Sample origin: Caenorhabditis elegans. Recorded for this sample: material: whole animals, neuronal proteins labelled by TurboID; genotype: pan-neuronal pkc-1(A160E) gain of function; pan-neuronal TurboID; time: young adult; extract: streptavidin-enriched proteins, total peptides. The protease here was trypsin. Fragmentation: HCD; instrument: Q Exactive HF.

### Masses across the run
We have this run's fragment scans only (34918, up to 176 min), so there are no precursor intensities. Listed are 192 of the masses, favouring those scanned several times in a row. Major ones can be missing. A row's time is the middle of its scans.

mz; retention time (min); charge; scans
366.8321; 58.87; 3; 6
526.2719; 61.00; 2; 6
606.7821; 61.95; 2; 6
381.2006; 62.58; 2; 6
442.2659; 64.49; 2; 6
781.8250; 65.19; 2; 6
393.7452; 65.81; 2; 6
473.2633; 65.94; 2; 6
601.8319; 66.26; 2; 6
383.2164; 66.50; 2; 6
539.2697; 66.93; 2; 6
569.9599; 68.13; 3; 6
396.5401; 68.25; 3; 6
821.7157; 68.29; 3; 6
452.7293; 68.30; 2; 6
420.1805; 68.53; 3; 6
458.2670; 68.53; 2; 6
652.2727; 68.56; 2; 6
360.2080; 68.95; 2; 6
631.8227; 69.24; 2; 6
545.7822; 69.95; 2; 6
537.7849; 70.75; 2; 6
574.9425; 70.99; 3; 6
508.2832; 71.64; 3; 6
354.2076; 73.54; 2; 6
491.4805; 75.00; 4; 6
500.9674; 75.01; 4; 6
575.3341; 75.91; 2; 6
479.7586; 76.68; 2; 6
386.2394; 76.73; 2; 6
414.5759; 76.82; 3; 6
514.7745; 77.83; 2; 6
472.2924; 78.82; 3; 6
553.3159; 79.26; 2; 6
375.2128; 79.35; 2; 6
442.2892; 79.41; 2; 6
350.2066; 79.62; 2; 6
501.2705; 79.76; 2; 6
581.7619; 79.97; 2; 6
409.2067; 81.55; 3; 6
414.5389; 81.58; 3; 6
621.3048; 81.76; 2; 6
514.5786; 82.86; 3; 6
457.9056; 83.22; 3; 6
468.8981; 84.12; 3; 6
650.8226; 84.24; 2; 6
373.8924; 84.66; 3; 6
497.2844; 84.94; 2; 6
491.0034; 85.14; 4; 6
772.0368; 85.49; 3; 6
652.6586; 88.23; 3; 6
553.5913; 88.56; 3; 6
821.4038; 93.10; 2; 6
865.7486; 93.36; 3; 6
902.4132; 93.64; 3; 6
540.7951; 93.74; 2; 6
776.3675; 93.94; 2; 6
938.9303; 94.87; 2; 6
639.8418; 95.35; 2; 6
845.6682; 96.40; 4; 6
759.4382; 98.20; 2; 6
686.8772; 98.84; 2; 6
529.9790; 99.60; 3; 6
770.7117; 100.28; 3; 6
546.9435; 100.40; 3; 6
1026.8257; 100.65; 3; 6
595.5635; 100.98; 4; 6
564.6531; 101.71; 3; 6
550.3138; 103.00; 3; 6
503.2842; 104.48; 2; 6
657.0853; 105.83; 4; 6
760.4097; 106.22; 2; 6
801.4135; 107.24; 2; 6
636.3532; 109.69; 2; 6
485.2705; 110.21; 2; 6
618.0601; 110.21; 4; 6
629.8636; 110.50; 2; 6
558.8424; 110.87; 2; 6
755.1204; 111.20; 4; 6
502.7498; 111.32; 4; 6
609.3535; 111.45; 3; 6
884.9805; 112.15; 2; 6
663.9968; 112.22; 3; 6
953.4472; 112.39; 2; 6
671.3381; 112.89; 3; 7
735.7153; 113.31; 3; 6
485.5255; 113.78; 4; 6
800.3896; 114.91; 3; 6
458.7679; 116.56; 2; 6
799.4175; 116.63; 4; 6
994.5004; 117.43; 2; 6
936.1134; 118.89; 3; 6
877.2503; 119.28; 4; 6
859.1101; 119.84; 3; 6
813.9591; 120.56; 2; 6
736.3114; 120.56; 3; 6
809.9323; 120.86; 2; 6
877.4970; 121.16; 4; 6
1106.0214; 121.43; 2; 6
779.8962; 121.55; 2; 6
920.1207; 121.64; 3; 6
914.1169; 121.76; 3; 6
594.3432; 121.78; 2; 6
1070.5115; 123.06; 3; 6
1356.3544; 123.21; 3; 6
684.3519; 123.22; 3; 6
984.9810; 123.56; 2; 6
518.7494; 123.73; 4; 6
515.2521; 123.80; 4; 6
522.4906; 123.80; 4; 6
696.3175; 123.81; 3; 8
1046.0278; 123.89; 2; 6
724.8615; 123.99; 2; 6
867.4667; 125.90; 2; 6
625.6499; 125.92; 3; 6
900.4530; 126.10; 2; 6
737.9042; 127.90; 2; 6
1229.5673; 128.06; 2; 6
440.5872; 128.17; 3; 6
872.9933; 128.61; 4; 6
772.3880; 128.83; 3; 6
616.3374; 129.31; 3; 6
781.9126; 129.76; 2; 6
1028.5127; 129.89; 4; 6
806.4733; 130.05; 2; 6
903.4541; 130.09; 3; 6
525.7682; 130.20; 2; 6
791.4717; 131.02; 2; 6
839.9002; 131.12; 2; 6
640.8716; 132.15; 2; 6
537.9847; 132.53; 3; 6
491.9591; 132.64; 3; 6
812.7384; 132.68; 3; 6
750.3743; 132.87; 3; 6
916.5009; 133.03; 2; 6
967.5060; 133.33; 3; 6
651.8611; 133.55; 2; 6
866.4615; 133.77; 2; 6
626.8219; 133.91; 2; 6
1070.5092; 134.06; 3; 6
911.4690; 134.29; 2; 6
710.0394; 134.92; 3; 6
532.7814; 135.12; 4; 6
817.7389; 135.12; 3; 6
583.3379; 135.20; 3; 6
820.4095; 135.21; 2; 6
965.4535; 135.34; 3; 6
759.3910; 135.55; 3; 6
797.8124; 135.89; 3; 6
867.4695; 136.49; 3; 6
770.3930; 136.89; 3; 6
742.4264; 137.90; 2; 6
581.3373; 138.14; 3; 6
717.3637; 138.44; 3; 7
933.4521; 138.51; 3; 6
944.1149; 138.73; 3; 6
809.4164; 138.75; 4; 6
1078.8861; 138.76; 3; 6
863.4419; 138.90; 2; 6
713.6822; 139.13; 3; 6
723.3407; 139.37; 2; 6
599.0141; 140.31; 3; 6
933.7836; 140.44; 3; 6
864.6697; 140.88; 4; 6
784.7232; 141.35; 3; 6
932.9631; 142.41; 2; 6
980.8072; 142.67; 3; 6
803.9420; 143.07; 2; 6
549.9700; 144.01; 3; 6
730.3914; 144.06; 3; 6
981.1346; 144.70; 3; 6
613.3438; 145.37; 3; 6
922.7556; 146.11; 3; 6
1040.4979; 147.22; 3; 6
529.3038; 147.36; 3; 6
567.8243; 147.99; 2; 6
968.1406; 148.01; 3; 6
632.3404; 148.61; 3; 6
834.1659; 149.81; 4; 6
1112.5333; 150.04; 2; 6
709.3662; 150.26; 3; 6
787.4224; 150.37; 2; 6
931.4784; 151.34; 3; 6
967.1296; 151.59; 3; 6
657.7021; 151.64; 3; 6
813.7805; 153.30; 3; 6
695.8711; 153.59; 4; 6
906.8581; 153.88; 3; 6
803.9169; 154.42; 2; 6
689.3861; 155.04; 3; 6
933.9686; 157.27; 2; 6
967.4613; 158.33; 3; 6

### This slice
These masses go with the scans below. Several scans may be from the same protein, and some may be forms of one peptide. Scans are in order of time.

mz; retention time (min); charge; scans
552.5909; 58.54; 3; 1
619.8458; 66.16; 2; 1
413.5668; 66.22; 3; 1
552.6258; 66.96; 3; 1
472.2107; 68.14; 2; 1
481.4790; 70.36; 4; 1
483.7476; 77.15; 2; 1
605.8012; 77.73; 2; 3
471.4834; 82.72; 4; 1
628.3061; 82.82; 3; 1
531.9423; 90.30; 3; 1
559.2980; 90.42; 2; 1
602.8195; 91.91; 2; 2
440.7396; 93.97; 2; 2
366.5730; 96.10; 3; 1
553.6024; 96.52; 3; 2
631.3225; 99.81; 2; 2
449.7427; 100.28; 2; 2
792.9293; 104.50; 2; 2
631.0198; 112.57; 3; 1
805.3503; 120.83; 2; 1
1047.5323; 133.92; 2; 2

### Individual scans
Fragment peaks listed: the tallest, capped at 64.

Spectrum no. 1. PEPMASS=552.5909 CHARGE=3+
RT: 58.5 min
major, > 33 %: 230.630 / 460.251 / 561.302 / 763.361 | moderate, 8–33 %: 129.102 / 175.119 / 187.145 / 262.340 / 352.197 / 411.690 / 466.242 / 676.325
Peptide call: TIHNPGSDASDTPTSR, 0.99
From: MAP kinase-activating death domain protein (aex-3, O02626)
Peak labels: y1 = 175.119, y4 = 460.251, y4^2 = 230.630, y5 = 561.302, y6 = 676.325, y7 = 763.361, b3 = 352.197, b4 = 466.242, b8^2 = 411.690, a2 = 187.145

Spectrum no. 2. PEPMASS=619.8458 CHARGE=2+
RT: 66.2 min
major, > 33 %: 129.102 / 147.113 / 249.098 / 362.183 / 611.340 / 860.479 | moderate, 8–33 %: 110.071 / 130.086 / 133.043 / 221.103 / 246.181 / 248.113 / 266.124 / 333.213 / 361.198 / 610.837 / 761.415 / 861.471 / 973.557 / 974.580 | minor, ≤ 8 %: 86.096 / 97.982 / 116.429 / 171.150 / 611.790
Peptide call: QHLVNTNVSVK, 0.99
From: Signal transducer and activator of transcription 1 (sta-1, Q9NAD6)
Peak labels: y1 = 147.113, y2 = 246.181, y3 = 333.213, y7 = 761.415, y8 = 860.479, y9 = 973.557, b2 = 266.124, y1-H2O = 129.102, y1-NH3 = 130.086, b2-H2O = 248.113, b2-NH3 = 249.098, b3-H2O = 361.198, b3-NH3 = 362.183, precursor-H2O^2 = 610.837, precursor-NH3^2 = 611.340, imm(L/I) = 86.096, imm(H) = 110.071

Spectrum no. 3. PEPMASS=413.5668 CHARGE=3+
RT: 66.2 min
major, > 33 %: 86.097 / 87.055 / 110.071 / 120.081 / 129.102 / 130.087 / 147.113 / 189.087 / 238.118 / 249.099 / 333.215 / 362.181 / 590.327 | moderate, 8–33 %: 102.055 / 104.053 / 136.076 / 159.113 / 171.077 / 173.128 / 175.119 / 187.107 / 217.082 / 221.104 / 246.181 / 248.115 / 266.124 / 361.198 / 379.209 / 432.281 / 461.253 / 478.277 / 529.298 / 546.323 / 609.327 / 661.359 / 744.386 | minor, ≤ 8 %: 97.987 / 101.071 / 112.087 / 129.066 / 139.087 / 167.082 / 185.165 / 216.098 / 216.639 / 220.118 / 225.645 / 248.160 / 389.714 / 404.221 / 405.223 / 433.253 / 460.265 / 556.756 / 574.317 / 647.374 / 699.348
Same neutral mass as scan 2, in a different charge state and at about the same time. The peaks in common include that scan's b2, y1, y2 and y3.
Peptide call: QHLVNTNVSVK, 0.99
From: Signal transducer and activator of transcription 1 (sta-1, Q9NAD6)
Peak labels: y1 = 147.113, y2 = 246.181, y3 = 333.215, y4 = 432.281, y5 = 546.323, y6 = 647.374, b2 = 266.124, b3 = 379.209, b4 = 478.277, y1-H2O = 129.102, y1-NH3 = 130.087, y5-NH3 = 529.298, y7-NH3 = 744.386, b2-H2O = 248.115, b2-NH3 = 249.099, b3-H2O = 361.198, b3-NH3 = 362.181, b4-H2O = 460.265, b4-NH3 = 461.253, b5-H2O = 574.317, a1 = 101.071, internal VS-CO = 159.113, internal VS = 187.107, internal NT = 216.098, imm(L/I) = 86.097, imm(N) = 87.055, imm(H) = 110.071

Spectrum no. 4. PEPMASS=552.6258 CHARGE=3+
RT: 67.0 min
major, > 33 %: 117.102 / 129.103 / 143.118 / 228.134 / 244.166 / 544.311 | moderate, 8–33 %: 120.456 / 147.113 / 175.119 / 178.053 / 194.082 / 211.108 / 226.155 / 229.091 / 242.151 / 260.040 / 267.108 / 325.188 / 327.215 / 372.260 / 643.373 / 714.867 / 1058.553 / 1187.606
Peptide call: VQAGIESAEQVGDKPK, 0.99
From: MAP kinase-activating death domain protein (aex-3, O02626)
Peak labels: y1 = 147.113, y2 = 244.166, y3 = 372.260, y5 = 544.311, y6 = 643.373, y10 = 1058.553, y11 = 1187.606, y14^2 = 714.867, b2 = 228.134, y1-H2O = 129.103, y2-H2O = 226.155, b2-NH3 = 211.108, internal AGI = 242.151

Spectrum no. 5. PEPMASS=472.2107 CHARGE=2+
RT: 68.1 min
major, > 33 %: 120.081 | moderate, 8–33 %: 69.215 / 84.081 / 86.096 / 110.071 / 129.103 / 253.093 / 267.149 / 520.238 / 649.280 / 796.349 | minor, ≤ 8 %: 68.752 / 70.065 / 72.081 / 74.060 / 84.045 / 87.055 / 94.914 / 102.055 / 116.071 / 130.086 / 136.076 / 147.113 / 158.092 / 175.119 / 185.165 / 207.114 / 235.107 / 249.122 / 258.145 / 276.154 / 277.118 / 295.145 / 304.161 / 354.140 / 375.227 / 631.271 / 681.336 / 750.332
Peptide call: FFESEER, 0.99
From: Signal transducer and activator of transcription 1 (sta-1, Q9NAD6)
Peak labels: y1 = 175.119, y2 = 304.161, y4 = 520.238, y5 = 649.280, y6 = 796.349, b2 = 295.145, y1-NH3 = 158.092, y5-H2O = 631.271, a2 = 267.149, internal FE-CO = 249.122, internal FE = 277.118, imm(E-H2O) = 84.045, imm(E) = 102.055, imm(F) = 120.081

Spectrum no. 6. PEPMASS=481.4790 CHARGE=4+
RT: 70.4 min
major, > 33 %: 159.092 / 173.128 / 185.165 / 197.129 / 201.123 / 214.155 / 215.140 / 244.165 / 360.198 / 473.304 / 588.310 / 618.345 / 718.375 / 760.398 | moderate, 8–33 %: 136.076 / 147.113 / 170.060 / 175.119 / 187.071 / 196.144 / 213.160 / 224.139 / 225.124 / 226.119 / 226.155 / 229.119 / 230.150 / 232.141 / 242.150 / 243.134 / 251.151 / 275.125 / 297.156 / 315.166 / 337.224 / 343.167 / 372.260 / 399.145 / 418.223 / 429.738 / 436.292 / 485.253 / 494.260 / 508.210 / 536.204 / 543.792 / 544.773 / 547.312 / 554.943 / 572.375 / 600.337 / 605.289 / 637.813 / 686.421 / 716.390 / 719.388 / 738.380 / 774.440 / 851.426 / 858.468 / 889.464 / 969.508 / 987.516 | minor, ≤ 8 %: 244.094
Peptide call: TC[Carbamidomethyl]HHLWEENKDLQGR, 0.99
From: Signal transducer and activator of transcription 1 (sta-1, Q9NAD6)
Peak labels: y1 = 175.119, y2 = 232.141, y3 = 360.198, y5 = 588.310, y9^2 = 544.773, y10^2 = 637.813, b3 = 399.145, b4 = 536.204, a4 = 508.210, imm(W) = 159.092
Probable co-eluting peptide: QILVEGDNVTKPK, 3+, precursor 480.94. Ions: y1 = 147.113, b2 = 242.150, y2 = 244.165, y3 = 372.260, y5 = 572.375, y6 = 686.421, y8 = 858.468, y9 = 987.516

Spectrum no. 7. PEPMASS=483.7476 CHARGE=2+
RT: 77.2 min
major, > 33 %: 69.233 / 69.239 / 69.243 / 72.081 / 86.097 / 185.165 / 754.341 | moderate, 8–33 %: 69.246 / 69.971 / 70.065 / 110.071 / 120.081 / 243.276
Peptide call: VLDDFTTR, 0.60
From: YKT6 (Yeast v-SNARE) homolog (ykt-6, Q9TXZ9), if the peptide is right
Peak labels: y6 = 754.341, a2 = 185.165, imm(V) = 72.081, imm(L/I) = 86.097, imm(F) = 120.081

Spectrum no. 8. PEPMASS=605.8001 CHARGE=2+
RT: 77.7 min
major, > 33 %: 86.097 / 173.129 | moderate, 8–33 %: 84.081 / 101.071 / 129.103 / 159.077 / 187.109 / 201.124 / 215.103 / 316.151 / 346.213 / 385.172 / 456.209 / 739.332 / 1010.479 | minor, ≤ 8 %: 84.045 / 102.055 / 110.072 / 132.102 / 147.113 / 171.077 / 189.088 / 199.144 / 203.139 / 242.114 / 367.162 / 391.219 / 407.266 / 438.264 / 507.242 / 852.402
Peptide call: TVGTISNDFEK, 0.90
From: Signal transducer and activator of transcription 1 (sta-1, Q9NAD6)
Peak labels: y1 = 147.113, y6 = 739.332, y7 = 852.402, y9 = 1010.479, b2 = 201.124, y1-H2O = 129.103, a2 = 173.129, internal GT = 159.077, imm(E-H2O) = 84.045, imm(K-NH3) = 84.081, imm(L/I) = 86.097, imm(E) = 102.055

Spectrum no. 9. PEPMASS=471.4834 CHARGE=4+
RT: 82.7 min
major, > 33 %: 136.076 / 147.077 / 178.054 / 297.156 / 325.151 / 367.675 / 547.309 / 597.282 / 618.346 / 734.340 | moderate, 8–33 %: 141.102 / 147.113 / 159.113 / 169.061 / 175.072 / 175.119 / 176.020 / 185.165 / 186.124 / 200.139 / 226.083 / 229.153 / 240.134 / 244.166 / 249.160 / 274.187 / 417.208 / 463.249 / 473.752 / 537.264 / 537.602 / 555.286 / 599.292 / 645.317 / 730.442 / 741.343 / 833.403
Peptide call: SSVKENEYLVHC[Carbamidomethyl]YVR, 0.99
From: YKT6 (Yeast v-SNARE) homolog (ykt-6, Q9TXZ9)
Peak labels: y1 = 175.119, y2 = 274.187, y4 = 597.282, y5 = 734.340, y5^2 = 367.675, y6 = 833.403, y6^2 = 417.208, y7^2 = 473.752, y8^2 = 555.286, y11^2 = 741.343, y12^3 = 537.264, y14^3 = 599.292, b2 = 175.072, b6 = 645.317, a2 = 147.077, imm(Y) = 136.076, y12^3+i = 537.602

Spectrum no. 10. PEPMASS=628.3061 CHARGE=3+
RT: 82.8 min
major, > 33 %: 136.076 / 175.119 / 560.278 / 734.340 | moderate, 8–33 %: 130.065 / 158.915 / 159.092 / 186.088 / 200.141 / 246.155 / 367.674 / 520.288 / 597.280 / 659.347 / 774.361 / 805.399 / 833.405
Same neutral mass as scan 9, in a different charge state and at about the same time. The peaks in common include that scan's y1, y4, y5, y5^2 and y6.
Peptide call: SSVKENEYLVHC[Carbamidomethyl]YVR, 0.90
From: YKT6 (Yeast v-SNARE) homolog (ykt-6, Q9TXZ9)
Peak labels: y1 = 175.119, y4 = 597.280, y5 = 734.340, y5^2 = 367.674, y6 = 833.405, y12^2 = 805.399, b7 = 774.361, imm(Y) = 136.076

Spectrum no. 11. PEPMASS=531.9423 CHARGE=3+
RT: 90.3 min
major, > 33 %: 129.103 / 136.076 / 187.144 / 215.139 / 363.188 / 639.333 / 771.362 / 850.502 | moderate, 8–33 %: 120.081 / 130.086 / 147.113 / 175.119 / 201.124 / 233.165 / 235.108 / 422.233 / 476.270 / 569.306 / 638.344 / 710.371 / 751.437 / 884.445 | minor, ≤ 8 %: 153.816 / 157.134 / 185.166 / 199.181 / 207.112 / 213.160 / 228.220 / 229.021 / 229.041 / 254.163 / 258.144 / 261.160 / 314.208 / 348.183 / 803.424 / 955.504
Peptide call: RPLSDSDLAYLSEK, 0.99
From: Signal transducer and activator of transcription 1 (sta-1, Q9NAD6)
Peak labels: y1 = 147.113, y3 = 363.188, y4 = 476.270, y5 = 639.333, y6 = 710.371, b2 = 254.163, b5 = 569.306, b7 = 771.362, b8 = 884.445, y1-H2O = 129.103, y1-NH3 = 130.086, y2-H2O = 258.144, b3-H2O^2 = 175.119, internal LS = 201.124, internal AY-CO = 207.112, internal AY = 235.108, imm(Y) = 136.076

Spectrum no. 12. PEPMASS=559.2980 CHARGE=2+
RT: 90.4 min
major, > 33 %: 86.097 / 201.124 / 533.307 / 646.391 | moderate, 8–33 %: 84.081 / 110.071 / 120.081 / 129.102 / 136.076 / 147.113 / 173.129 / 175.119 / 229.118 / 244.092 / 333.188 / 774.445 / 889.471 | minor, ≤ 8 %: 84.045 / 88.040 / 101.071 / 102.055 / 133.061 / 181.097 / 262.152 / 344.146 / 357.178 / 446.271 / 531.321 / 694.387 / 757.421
Peptide call: DLDQLSLASR, 0.99
From: Signal transducer and activator of transcription 1 (sta-1, Q9NAD6)
Peak labels: y1 = 175.119, y2 = 262.152, y3 = 333.188, y4 = 446.271, y5 = 533.307, y6 = 646.391, y7 = 774.445, y8 = 889.471, b2 = 229.118, b3 = 344.146, y7-NH3 = 757.421, a1 = 88.040, a2 = 201.124, internal DQ = 244.092, internal LDQ = 357.178, imm(Q-NH3) = 84.045, imm(L/I) = 86.097, imm(Q) = 101.071

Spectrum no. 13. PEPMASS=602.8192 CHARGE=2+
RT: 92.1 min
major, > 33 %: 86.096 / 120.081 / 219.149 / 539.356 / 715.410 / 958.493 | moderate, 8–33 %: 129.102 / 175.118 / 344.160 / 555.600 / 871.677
Peptide call: FVNELGELQR, 0.90
From: Signal transducer and activator of transcription 1 (sta-1, Q9NAD6)
Peak labels: y1 = 175.118, y6 = 715.410, y8 = 958.493, b3-NH3 = 344.160, a2 = 219.149, imm(L/I) = 86.096, imm(F) = 120.081

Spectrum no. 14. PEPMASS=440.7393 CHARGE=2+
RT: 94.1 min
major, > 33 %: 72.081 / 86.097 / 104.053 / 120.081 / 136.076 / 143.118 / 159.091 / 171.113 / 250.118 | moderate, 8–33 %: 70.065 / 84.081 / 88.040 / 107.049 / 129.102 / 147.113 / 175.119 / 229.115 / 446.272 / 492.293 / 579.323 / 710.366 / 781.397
Peptide call: VAMSFLGR, 0.99
From: YKT6 (Yeast v-SNARE) homolog (ykt-6, Q9TXZ9)
Peak labels: y1 = 175.119, y4 = 492.293, y5 = 579.323, y6 = 710.366, y7 = 781.397, b2 = 171.113, a2 = 143.118, imm(V) = 72.081, imm(L/I) = 86.097, imm(M) = 104.053, imm(F) = 120.081

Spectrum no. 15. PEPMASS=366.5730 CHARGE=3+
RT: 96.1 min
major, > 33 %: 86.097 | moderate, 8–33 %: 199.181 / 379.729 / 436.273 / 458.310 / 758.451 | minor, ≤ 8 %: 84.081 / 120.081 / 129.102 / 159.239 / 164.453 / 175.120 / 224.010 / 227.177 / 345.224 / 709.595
Peptide call: LLIGDKLGIR, 0.99
From: Signal transducer and activator of transcription 1 (sta-1, Q9NAD6)
Peak labels: y1 = 175.120, y3 = 345.224, y4 = 458.310, y7 = 758.451, y7^2 = 379.729, y8^2 = 436.273, b2 = 227.177, a2 = 199.181, imm(K-NH3) = 84.081, imm(L/I) = 86.097

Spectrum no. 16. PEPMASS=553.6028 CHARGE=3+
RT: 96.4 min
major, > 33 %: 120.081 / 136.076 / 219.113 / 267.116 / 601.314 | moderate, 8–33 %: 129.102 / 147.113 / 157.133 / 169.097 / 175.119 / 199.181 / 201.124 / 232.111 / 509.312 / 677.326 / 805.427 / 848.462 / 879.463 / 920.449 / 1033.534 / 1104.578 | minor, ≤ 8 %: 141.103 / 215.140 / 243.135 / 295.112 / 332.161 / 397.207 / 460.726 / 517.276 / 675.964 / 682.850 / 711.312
Peptide call: YMYPAIDKEEMLR, 0.99
From: Signal transducer and activator of transcription 1 (sta-1, Q9NAD6)
Peak labels: y1 = 175.119, y5 = 677.326, y6 = 805.427, y7 = 920.449, y7^2 = 460.726, y8 = 1033.534, y8^2 = 517.276, y9 = 1104.578, y10^2 = 601.314, y11^2 = 682.850, b2 = 295.112, a2 = 267.116, internal PA-CO = 141.103, internal PA = 169.097, internal YPA = 332.161, internal PAID = 397.207, imm(Y) = 136.076

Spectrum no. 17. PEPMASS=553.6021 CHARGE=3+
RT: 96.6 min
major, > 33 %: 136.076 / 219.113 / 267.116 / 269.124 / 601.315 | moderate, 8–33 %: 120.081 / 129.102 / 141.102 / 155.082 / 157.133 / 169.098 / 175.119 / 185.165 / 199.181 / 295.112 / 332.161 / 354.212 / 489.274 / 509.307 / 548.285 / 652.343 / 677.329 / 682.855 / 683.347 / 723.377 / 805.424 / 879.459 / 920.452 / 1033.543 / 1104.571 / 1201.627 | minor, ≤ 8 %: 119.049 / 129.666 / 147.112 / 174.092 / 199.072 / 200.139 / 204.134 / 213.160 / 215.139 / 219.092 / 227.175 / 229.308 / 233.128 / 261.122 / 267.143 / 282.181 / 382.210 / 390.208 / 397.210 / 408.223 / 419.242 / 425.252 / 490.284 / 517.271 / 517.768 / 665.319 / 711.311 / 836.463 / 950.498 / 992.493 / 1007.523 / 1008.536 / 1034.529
Same precursor as scan 16 and at about the same time. Recurring here: that scan's y1, y5, y6, y7, y8, y8^2, y9 and y10^2.
Peptide call: YMYPAIDKEEMLR, 0.99
From: Signal transducer and activator of transcription 1 (sta-1, Q9NAD6)
Peak labels: y1 = 175.119, y3 = 419.242, y4 = 548.285, y5 = 677.329, y6 = 805.424, y7 = 920.452, y8 = 1033.543, y8^2 = 517.271, y9 = 1104.571, y10 = 1201.627, y10^2 = 601.315, b2 = 295.112, a2 = 267.116, internal PA-CO = 141.102, internal PA = 169.098, internal YP-CO = 233.128, internal YP = 261.122, internal PAI = 282.181, internal YPA = 332.161, internal PAID = 397.210, imm(Y) = 136.076, y8^2+i = 517.768

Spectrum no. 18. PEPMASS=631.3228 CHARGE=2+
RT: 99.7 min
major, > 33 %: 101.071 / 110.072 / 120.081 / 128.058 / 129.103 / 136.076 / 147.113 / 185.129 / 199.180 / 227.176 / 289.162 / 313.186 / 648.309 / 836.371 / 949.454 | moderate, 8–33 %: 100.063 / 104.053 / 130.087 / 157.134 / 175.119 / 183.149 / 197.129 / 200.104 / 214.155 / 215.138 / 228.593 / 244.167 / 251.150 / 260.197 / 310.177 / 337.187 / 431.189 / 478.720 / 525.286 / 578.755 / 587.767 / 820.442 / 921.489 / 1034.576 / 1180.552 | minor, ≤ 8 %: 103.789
Peptide call: LAQIGMPFDNR, 0.99
From: Signal transducer and activator of transcription 1 (sta-1, Q9NAD6)
Peak labels: y1 = 175.119, y2 = 289.162, y5 = 648.309, y7 = 836.371, y8 = 949.454, b2 = 185.129, b3 = 313.186, a2 = 157.134, imm(Q) = 101.071, imm(M) = 104.053, imm(F) = 120.081

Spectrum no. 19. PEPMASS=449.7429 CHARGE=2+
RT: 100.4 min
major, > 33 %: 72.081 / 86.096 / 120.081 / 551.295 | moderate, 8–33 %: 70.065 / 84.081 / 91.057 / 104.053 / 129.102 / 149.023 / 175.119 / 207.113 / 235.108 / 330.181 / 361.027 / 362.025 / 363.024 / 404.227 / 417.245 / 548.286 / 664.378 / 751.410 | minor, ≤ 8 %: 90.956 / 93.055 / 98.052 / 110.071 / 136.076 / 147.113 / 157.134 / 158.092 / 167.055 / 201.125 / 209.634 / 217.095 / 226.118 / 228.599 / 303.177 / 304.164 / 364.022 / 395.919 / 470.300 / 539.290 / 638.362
Peptide call: FSLFTGAR, 0.99
From: Signal transducer and activator of transcription 1 (sta-1, Q9NAD6)
Peak labels: y1 = 175.119, y3 = 303.177, y4 = 404.227, y5 = 551.295, y6 = 664.378, y7 = 751.410, b2 = 235.108, y1-NH3 = 158.092, b2-H2O = 217.095, b3-H2O = 330.181, a2 = 207.113, internal SL = 201.125, imm(L/I) = 86.096, imm(F) = 120.081

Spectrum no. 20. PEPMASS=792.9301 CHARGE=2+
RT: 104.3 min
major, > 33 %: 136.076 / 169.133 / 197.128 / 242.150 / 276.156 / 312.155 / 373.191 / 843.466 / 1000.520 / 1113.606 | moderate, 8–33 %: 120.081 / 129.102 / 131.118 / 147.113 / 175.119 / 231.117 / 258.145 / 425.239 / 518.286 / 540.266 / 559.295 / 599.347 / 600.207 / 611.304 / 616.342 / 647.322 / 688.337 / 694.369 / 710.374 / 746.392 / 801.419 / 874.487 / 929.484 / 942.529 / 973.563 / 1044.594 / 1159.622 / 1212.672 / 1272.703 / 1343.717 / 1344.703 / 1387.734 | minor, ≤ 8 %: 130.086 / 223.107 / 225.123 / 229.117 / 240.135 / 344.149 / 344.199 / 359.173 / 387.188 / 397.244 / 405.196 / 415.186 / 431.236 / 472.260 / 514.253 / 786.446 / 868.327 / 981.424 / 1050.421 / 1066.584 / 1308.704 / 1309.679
Peptide call: LQMVIAQLEQQQR, 0.99
From: Signal transducer and activator of transcription 1 (sta-1, Q9NAD6)
Peak labels: y1 = 175.119, y3 = 431.236, y4 = 559.295, y5 = 688.337, y6 = 801.419, y7 = 929.484, y8 = 1000.520, y9 = 1113.606, y10 = 1212.672, y11 = 1343.717, b2 = 242.150, b3 = 373.191, b4 = 472.260, b2-NH3 = 225.123, internal MVI = 344.199, internal QMV = 359.173
Probable co-eluting peptide: PVDLDAVKVELEEK, 2+, precursor 792.43. Ions: y1 = 147.113, b2 = 197.128, y2 = 276.156, b3 = 312.155, y3 = 405.196, b4 = 425.239, y4 = 518.286, b5 = 540.266, b6 = 611.304, y5 = 647.322, b7 = 710.374, y6 = 746.392, y7 = 874.487, y8 = 973.563, y9 = 1044.594, b10 = 1066.584, y10 = 1159.622, y11 = 1272.703, b12 = 1308.704, y12 = 1387.734

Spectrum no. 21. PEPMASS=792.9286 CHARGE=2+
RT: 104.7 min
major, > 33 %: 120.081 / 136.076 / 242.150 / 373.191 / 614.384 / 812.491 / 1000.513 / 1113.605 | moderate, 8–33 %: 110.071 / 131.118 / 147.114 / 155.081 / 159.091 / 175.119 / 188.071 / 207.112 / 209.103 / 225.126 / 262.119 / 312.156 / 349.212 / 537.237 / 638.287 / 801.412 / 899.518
The same precursor as scan 20 and at about the same time. Recurring here: scan 20's b2, b3, y1, y6, y8 and y9.
Peptide call: LQMVIAQLEQQQR, 0.99
From: Signal transducer and activator of transcription 1 (sta-1, Q9NAD6)
Peak labels: y1 = 175.119, y6 = 801.412, y8 = 1000.513, y9 = 1113.605, b2 = 242.150, b3 = 373.191, b2-NH3 = 225.126
Probable co-eluting peptide: AHAEQTWYSFQESPTPSAIVK, 3+, precursor 793.05. Ions: y1 = 147.114, b2 = 209.103, y6 = 614.384, b6 = 638.287, y8 = 812.491, y9 = 899.518

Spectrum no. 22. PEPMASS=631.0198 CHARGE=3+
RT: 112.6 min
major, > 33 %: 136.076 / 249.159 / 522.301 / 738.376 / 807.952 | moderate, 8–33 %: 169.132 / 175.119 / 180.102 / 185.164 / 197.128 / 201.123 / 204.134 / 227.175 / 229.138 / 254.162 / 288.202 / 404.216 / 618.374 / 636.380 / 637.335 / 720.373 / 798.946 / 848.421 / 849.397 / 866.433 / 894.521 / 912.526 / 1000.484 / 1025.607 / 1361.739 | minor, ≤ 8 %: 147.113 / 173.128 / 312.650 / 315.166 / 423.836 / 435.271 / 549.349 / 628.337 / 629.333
Peptide call: LYPRPVVSLQTDSFLR, 0.99
From: MAP kinase-activating death domain protein (aex-3, O02626)
Peak labels: y1 = 175.119, y2 = 288.202, y3 = 435.271, y4 = 522.301, y5 = 637.335, y6 = 738.376, y7 = 866.433, y12 = 1361.739, y14^2 = 807.952, b8 = 912.526, b9 = 1025.607, y6-H2O = 720.373, y7-H2O = 848.421, y7-NH3 = 849.397, y14-H2O^2 = 798.946, b8-H2O = 894.521, a2 = 249.159, internal PV-CO = 169.132, internal SL-CO = 173.128, internal PV = 197.128, internal SL = 201.123, internal PR = 254.162, internal PRPVV = 549.349, internal PRPVVS = 636.380, imm(Y) = 136.076

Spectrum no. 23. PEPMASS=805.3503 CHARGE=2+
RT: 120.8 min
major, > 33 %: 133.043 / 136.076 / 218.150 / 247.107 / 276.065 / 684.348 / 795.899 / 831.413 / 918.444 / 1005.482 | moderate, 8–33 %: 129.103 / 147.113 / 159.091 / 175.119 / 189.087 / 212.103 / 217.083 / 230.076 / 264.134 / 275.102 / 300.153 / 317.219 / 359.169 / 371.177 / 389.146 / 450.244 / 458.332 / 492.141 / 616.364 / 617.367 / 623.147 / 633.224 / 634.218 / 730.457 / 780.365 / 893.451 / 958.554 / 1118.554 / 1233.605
Peptide call: SEC[Carbamidomethyl]DLSSFSFFQR, 0.99
From: YKT6 (Yeast v-SNARE) homolog (ykt-6, Q9TXZ9)
Peak labels: y1 = 175.119, y3 = 450.244, y5 = 684.348, y6 = 831.413, y7 = 918.444, y8 = 1005.482, y9 = 1118.554, y10 = 1233.605, b2 = 217.083, b4 = 492.141, a2 = 189.087, internal C[Carbamidomethyl]DL = 389.146, imm(C(cam)) = 133.043

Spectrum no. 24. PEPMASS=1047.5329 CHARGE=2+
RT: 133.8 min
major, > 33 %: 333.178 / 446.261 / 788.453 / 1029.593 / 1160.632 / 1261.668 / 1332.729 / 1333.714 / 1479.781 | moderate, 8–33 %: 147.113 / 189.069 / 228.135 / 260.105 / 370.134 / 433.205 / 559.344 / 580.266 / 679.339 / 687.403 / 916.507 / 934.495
Peptide call: LNDGTNFATMLQTQLIGEK, 0.99
From: Signal transducer and activator of transcription 1 (sta-1, Q9NAD6)
Peak labels: y1 = 147.113, y3 = 333.178, y4 = 446.261, y5 = 559.344, y6 = 687.403, y7 = 788.453, y8 = 916.507, y9 = 1029.593, y10 = 1160.632, y11 = 1261.668, y12 = 1332.729, y13 = 1479.781, b2 = 228.135
Probable co-eluting peptide: GMAMNLDVDNVGVVVFGNDK, 2+, precursor 1047.50. Ions: b2 = 189.069, b3 = 260.105, y4 = 433.205, y6 = 679.339, y9 = 934.495

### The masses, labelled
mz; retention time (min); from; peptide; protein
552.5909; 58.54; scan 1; TIHNPGSDASDTPTSR; aex-3
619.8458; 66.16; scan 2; QHLVNTNVSVK; sta-1
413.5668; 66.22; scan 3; QHLVNTNVSVK; sta-1
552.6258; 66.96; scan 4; VQAGIESAEQVGDKPK; aex-3
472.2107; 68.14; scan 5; FFESEER; sta-1
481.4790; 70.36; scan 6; TC[Carbamidomethyl]HHLWEENKDLQGR; sta-1
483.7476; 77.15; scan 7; VLDDFTTR (uncertain); ykt-6, if the peptide is right
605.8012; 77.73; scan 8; TVGTISNDFEK; sta-1
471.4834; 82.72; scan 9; SSVKENEYLVHC[Carbamidomethyl]YVR; ykt-6
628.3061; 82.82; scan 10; SSVKENEYLVHC[Carbamidomethyl]YVR; ykt-6
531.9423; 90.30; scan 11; RPLSDSDLAYLSEK; sta-1
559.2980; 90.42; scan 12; DLDQLSLASR; sta-1
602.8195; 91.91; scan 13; FVNELGELQR; sta-1
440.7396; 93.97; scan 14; VAMSFLGR; ykt-6
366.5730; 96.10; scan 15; LLIGDKLGIR; sta-1
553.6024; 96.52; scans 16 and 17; YMYPAIDKEEMLR; sta-1
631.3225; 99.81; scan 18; LAQIGMPFDNR; sta-1
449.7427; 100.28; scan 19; FSLFTGAR; sta-1
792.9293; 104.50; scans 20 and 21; LQMVIAQLEQQQR; sta-1
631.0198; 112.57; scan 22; LYPRPVVSLQTDSFLR; aex-3
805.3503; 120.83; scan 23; SEC[Carbamidomethyl]DLSSFSFFQR; ykt-6
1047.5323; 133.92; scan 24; LNDGTNFATMLQTQLIGEK; sta-1

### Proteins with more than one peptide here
- Scans 1, 4 and 22: 3 peptides of MAP kinase-activating death domain protein (aex-3, O02626). These scans cover residues 449-464, 500-515 and 674-689 of its 1409 residues.
- Scans 2, 3, 5, 6, 8, 11, 12, 13, 15, 16, 17, 18, 19, 20, 21 and 24: 13 peptides of Signal transducer and activator of transcription 1 (sta-1, Q9NAD6). These scans cover residues 19-56, 92-110, 120-130, 221-241, 266-276, 403-424, 536-545 and 557-576 of its 706 residues.
- Scans 9, 10, 14 and 23: 3 peptides of YKT6 (Yeast v-SNARE) homolog (ykt-6, Q9TXZ9). These scans cover residues 23-35, 59-73 and 91-98 of its 201 residues. Scan 7 may belong here too.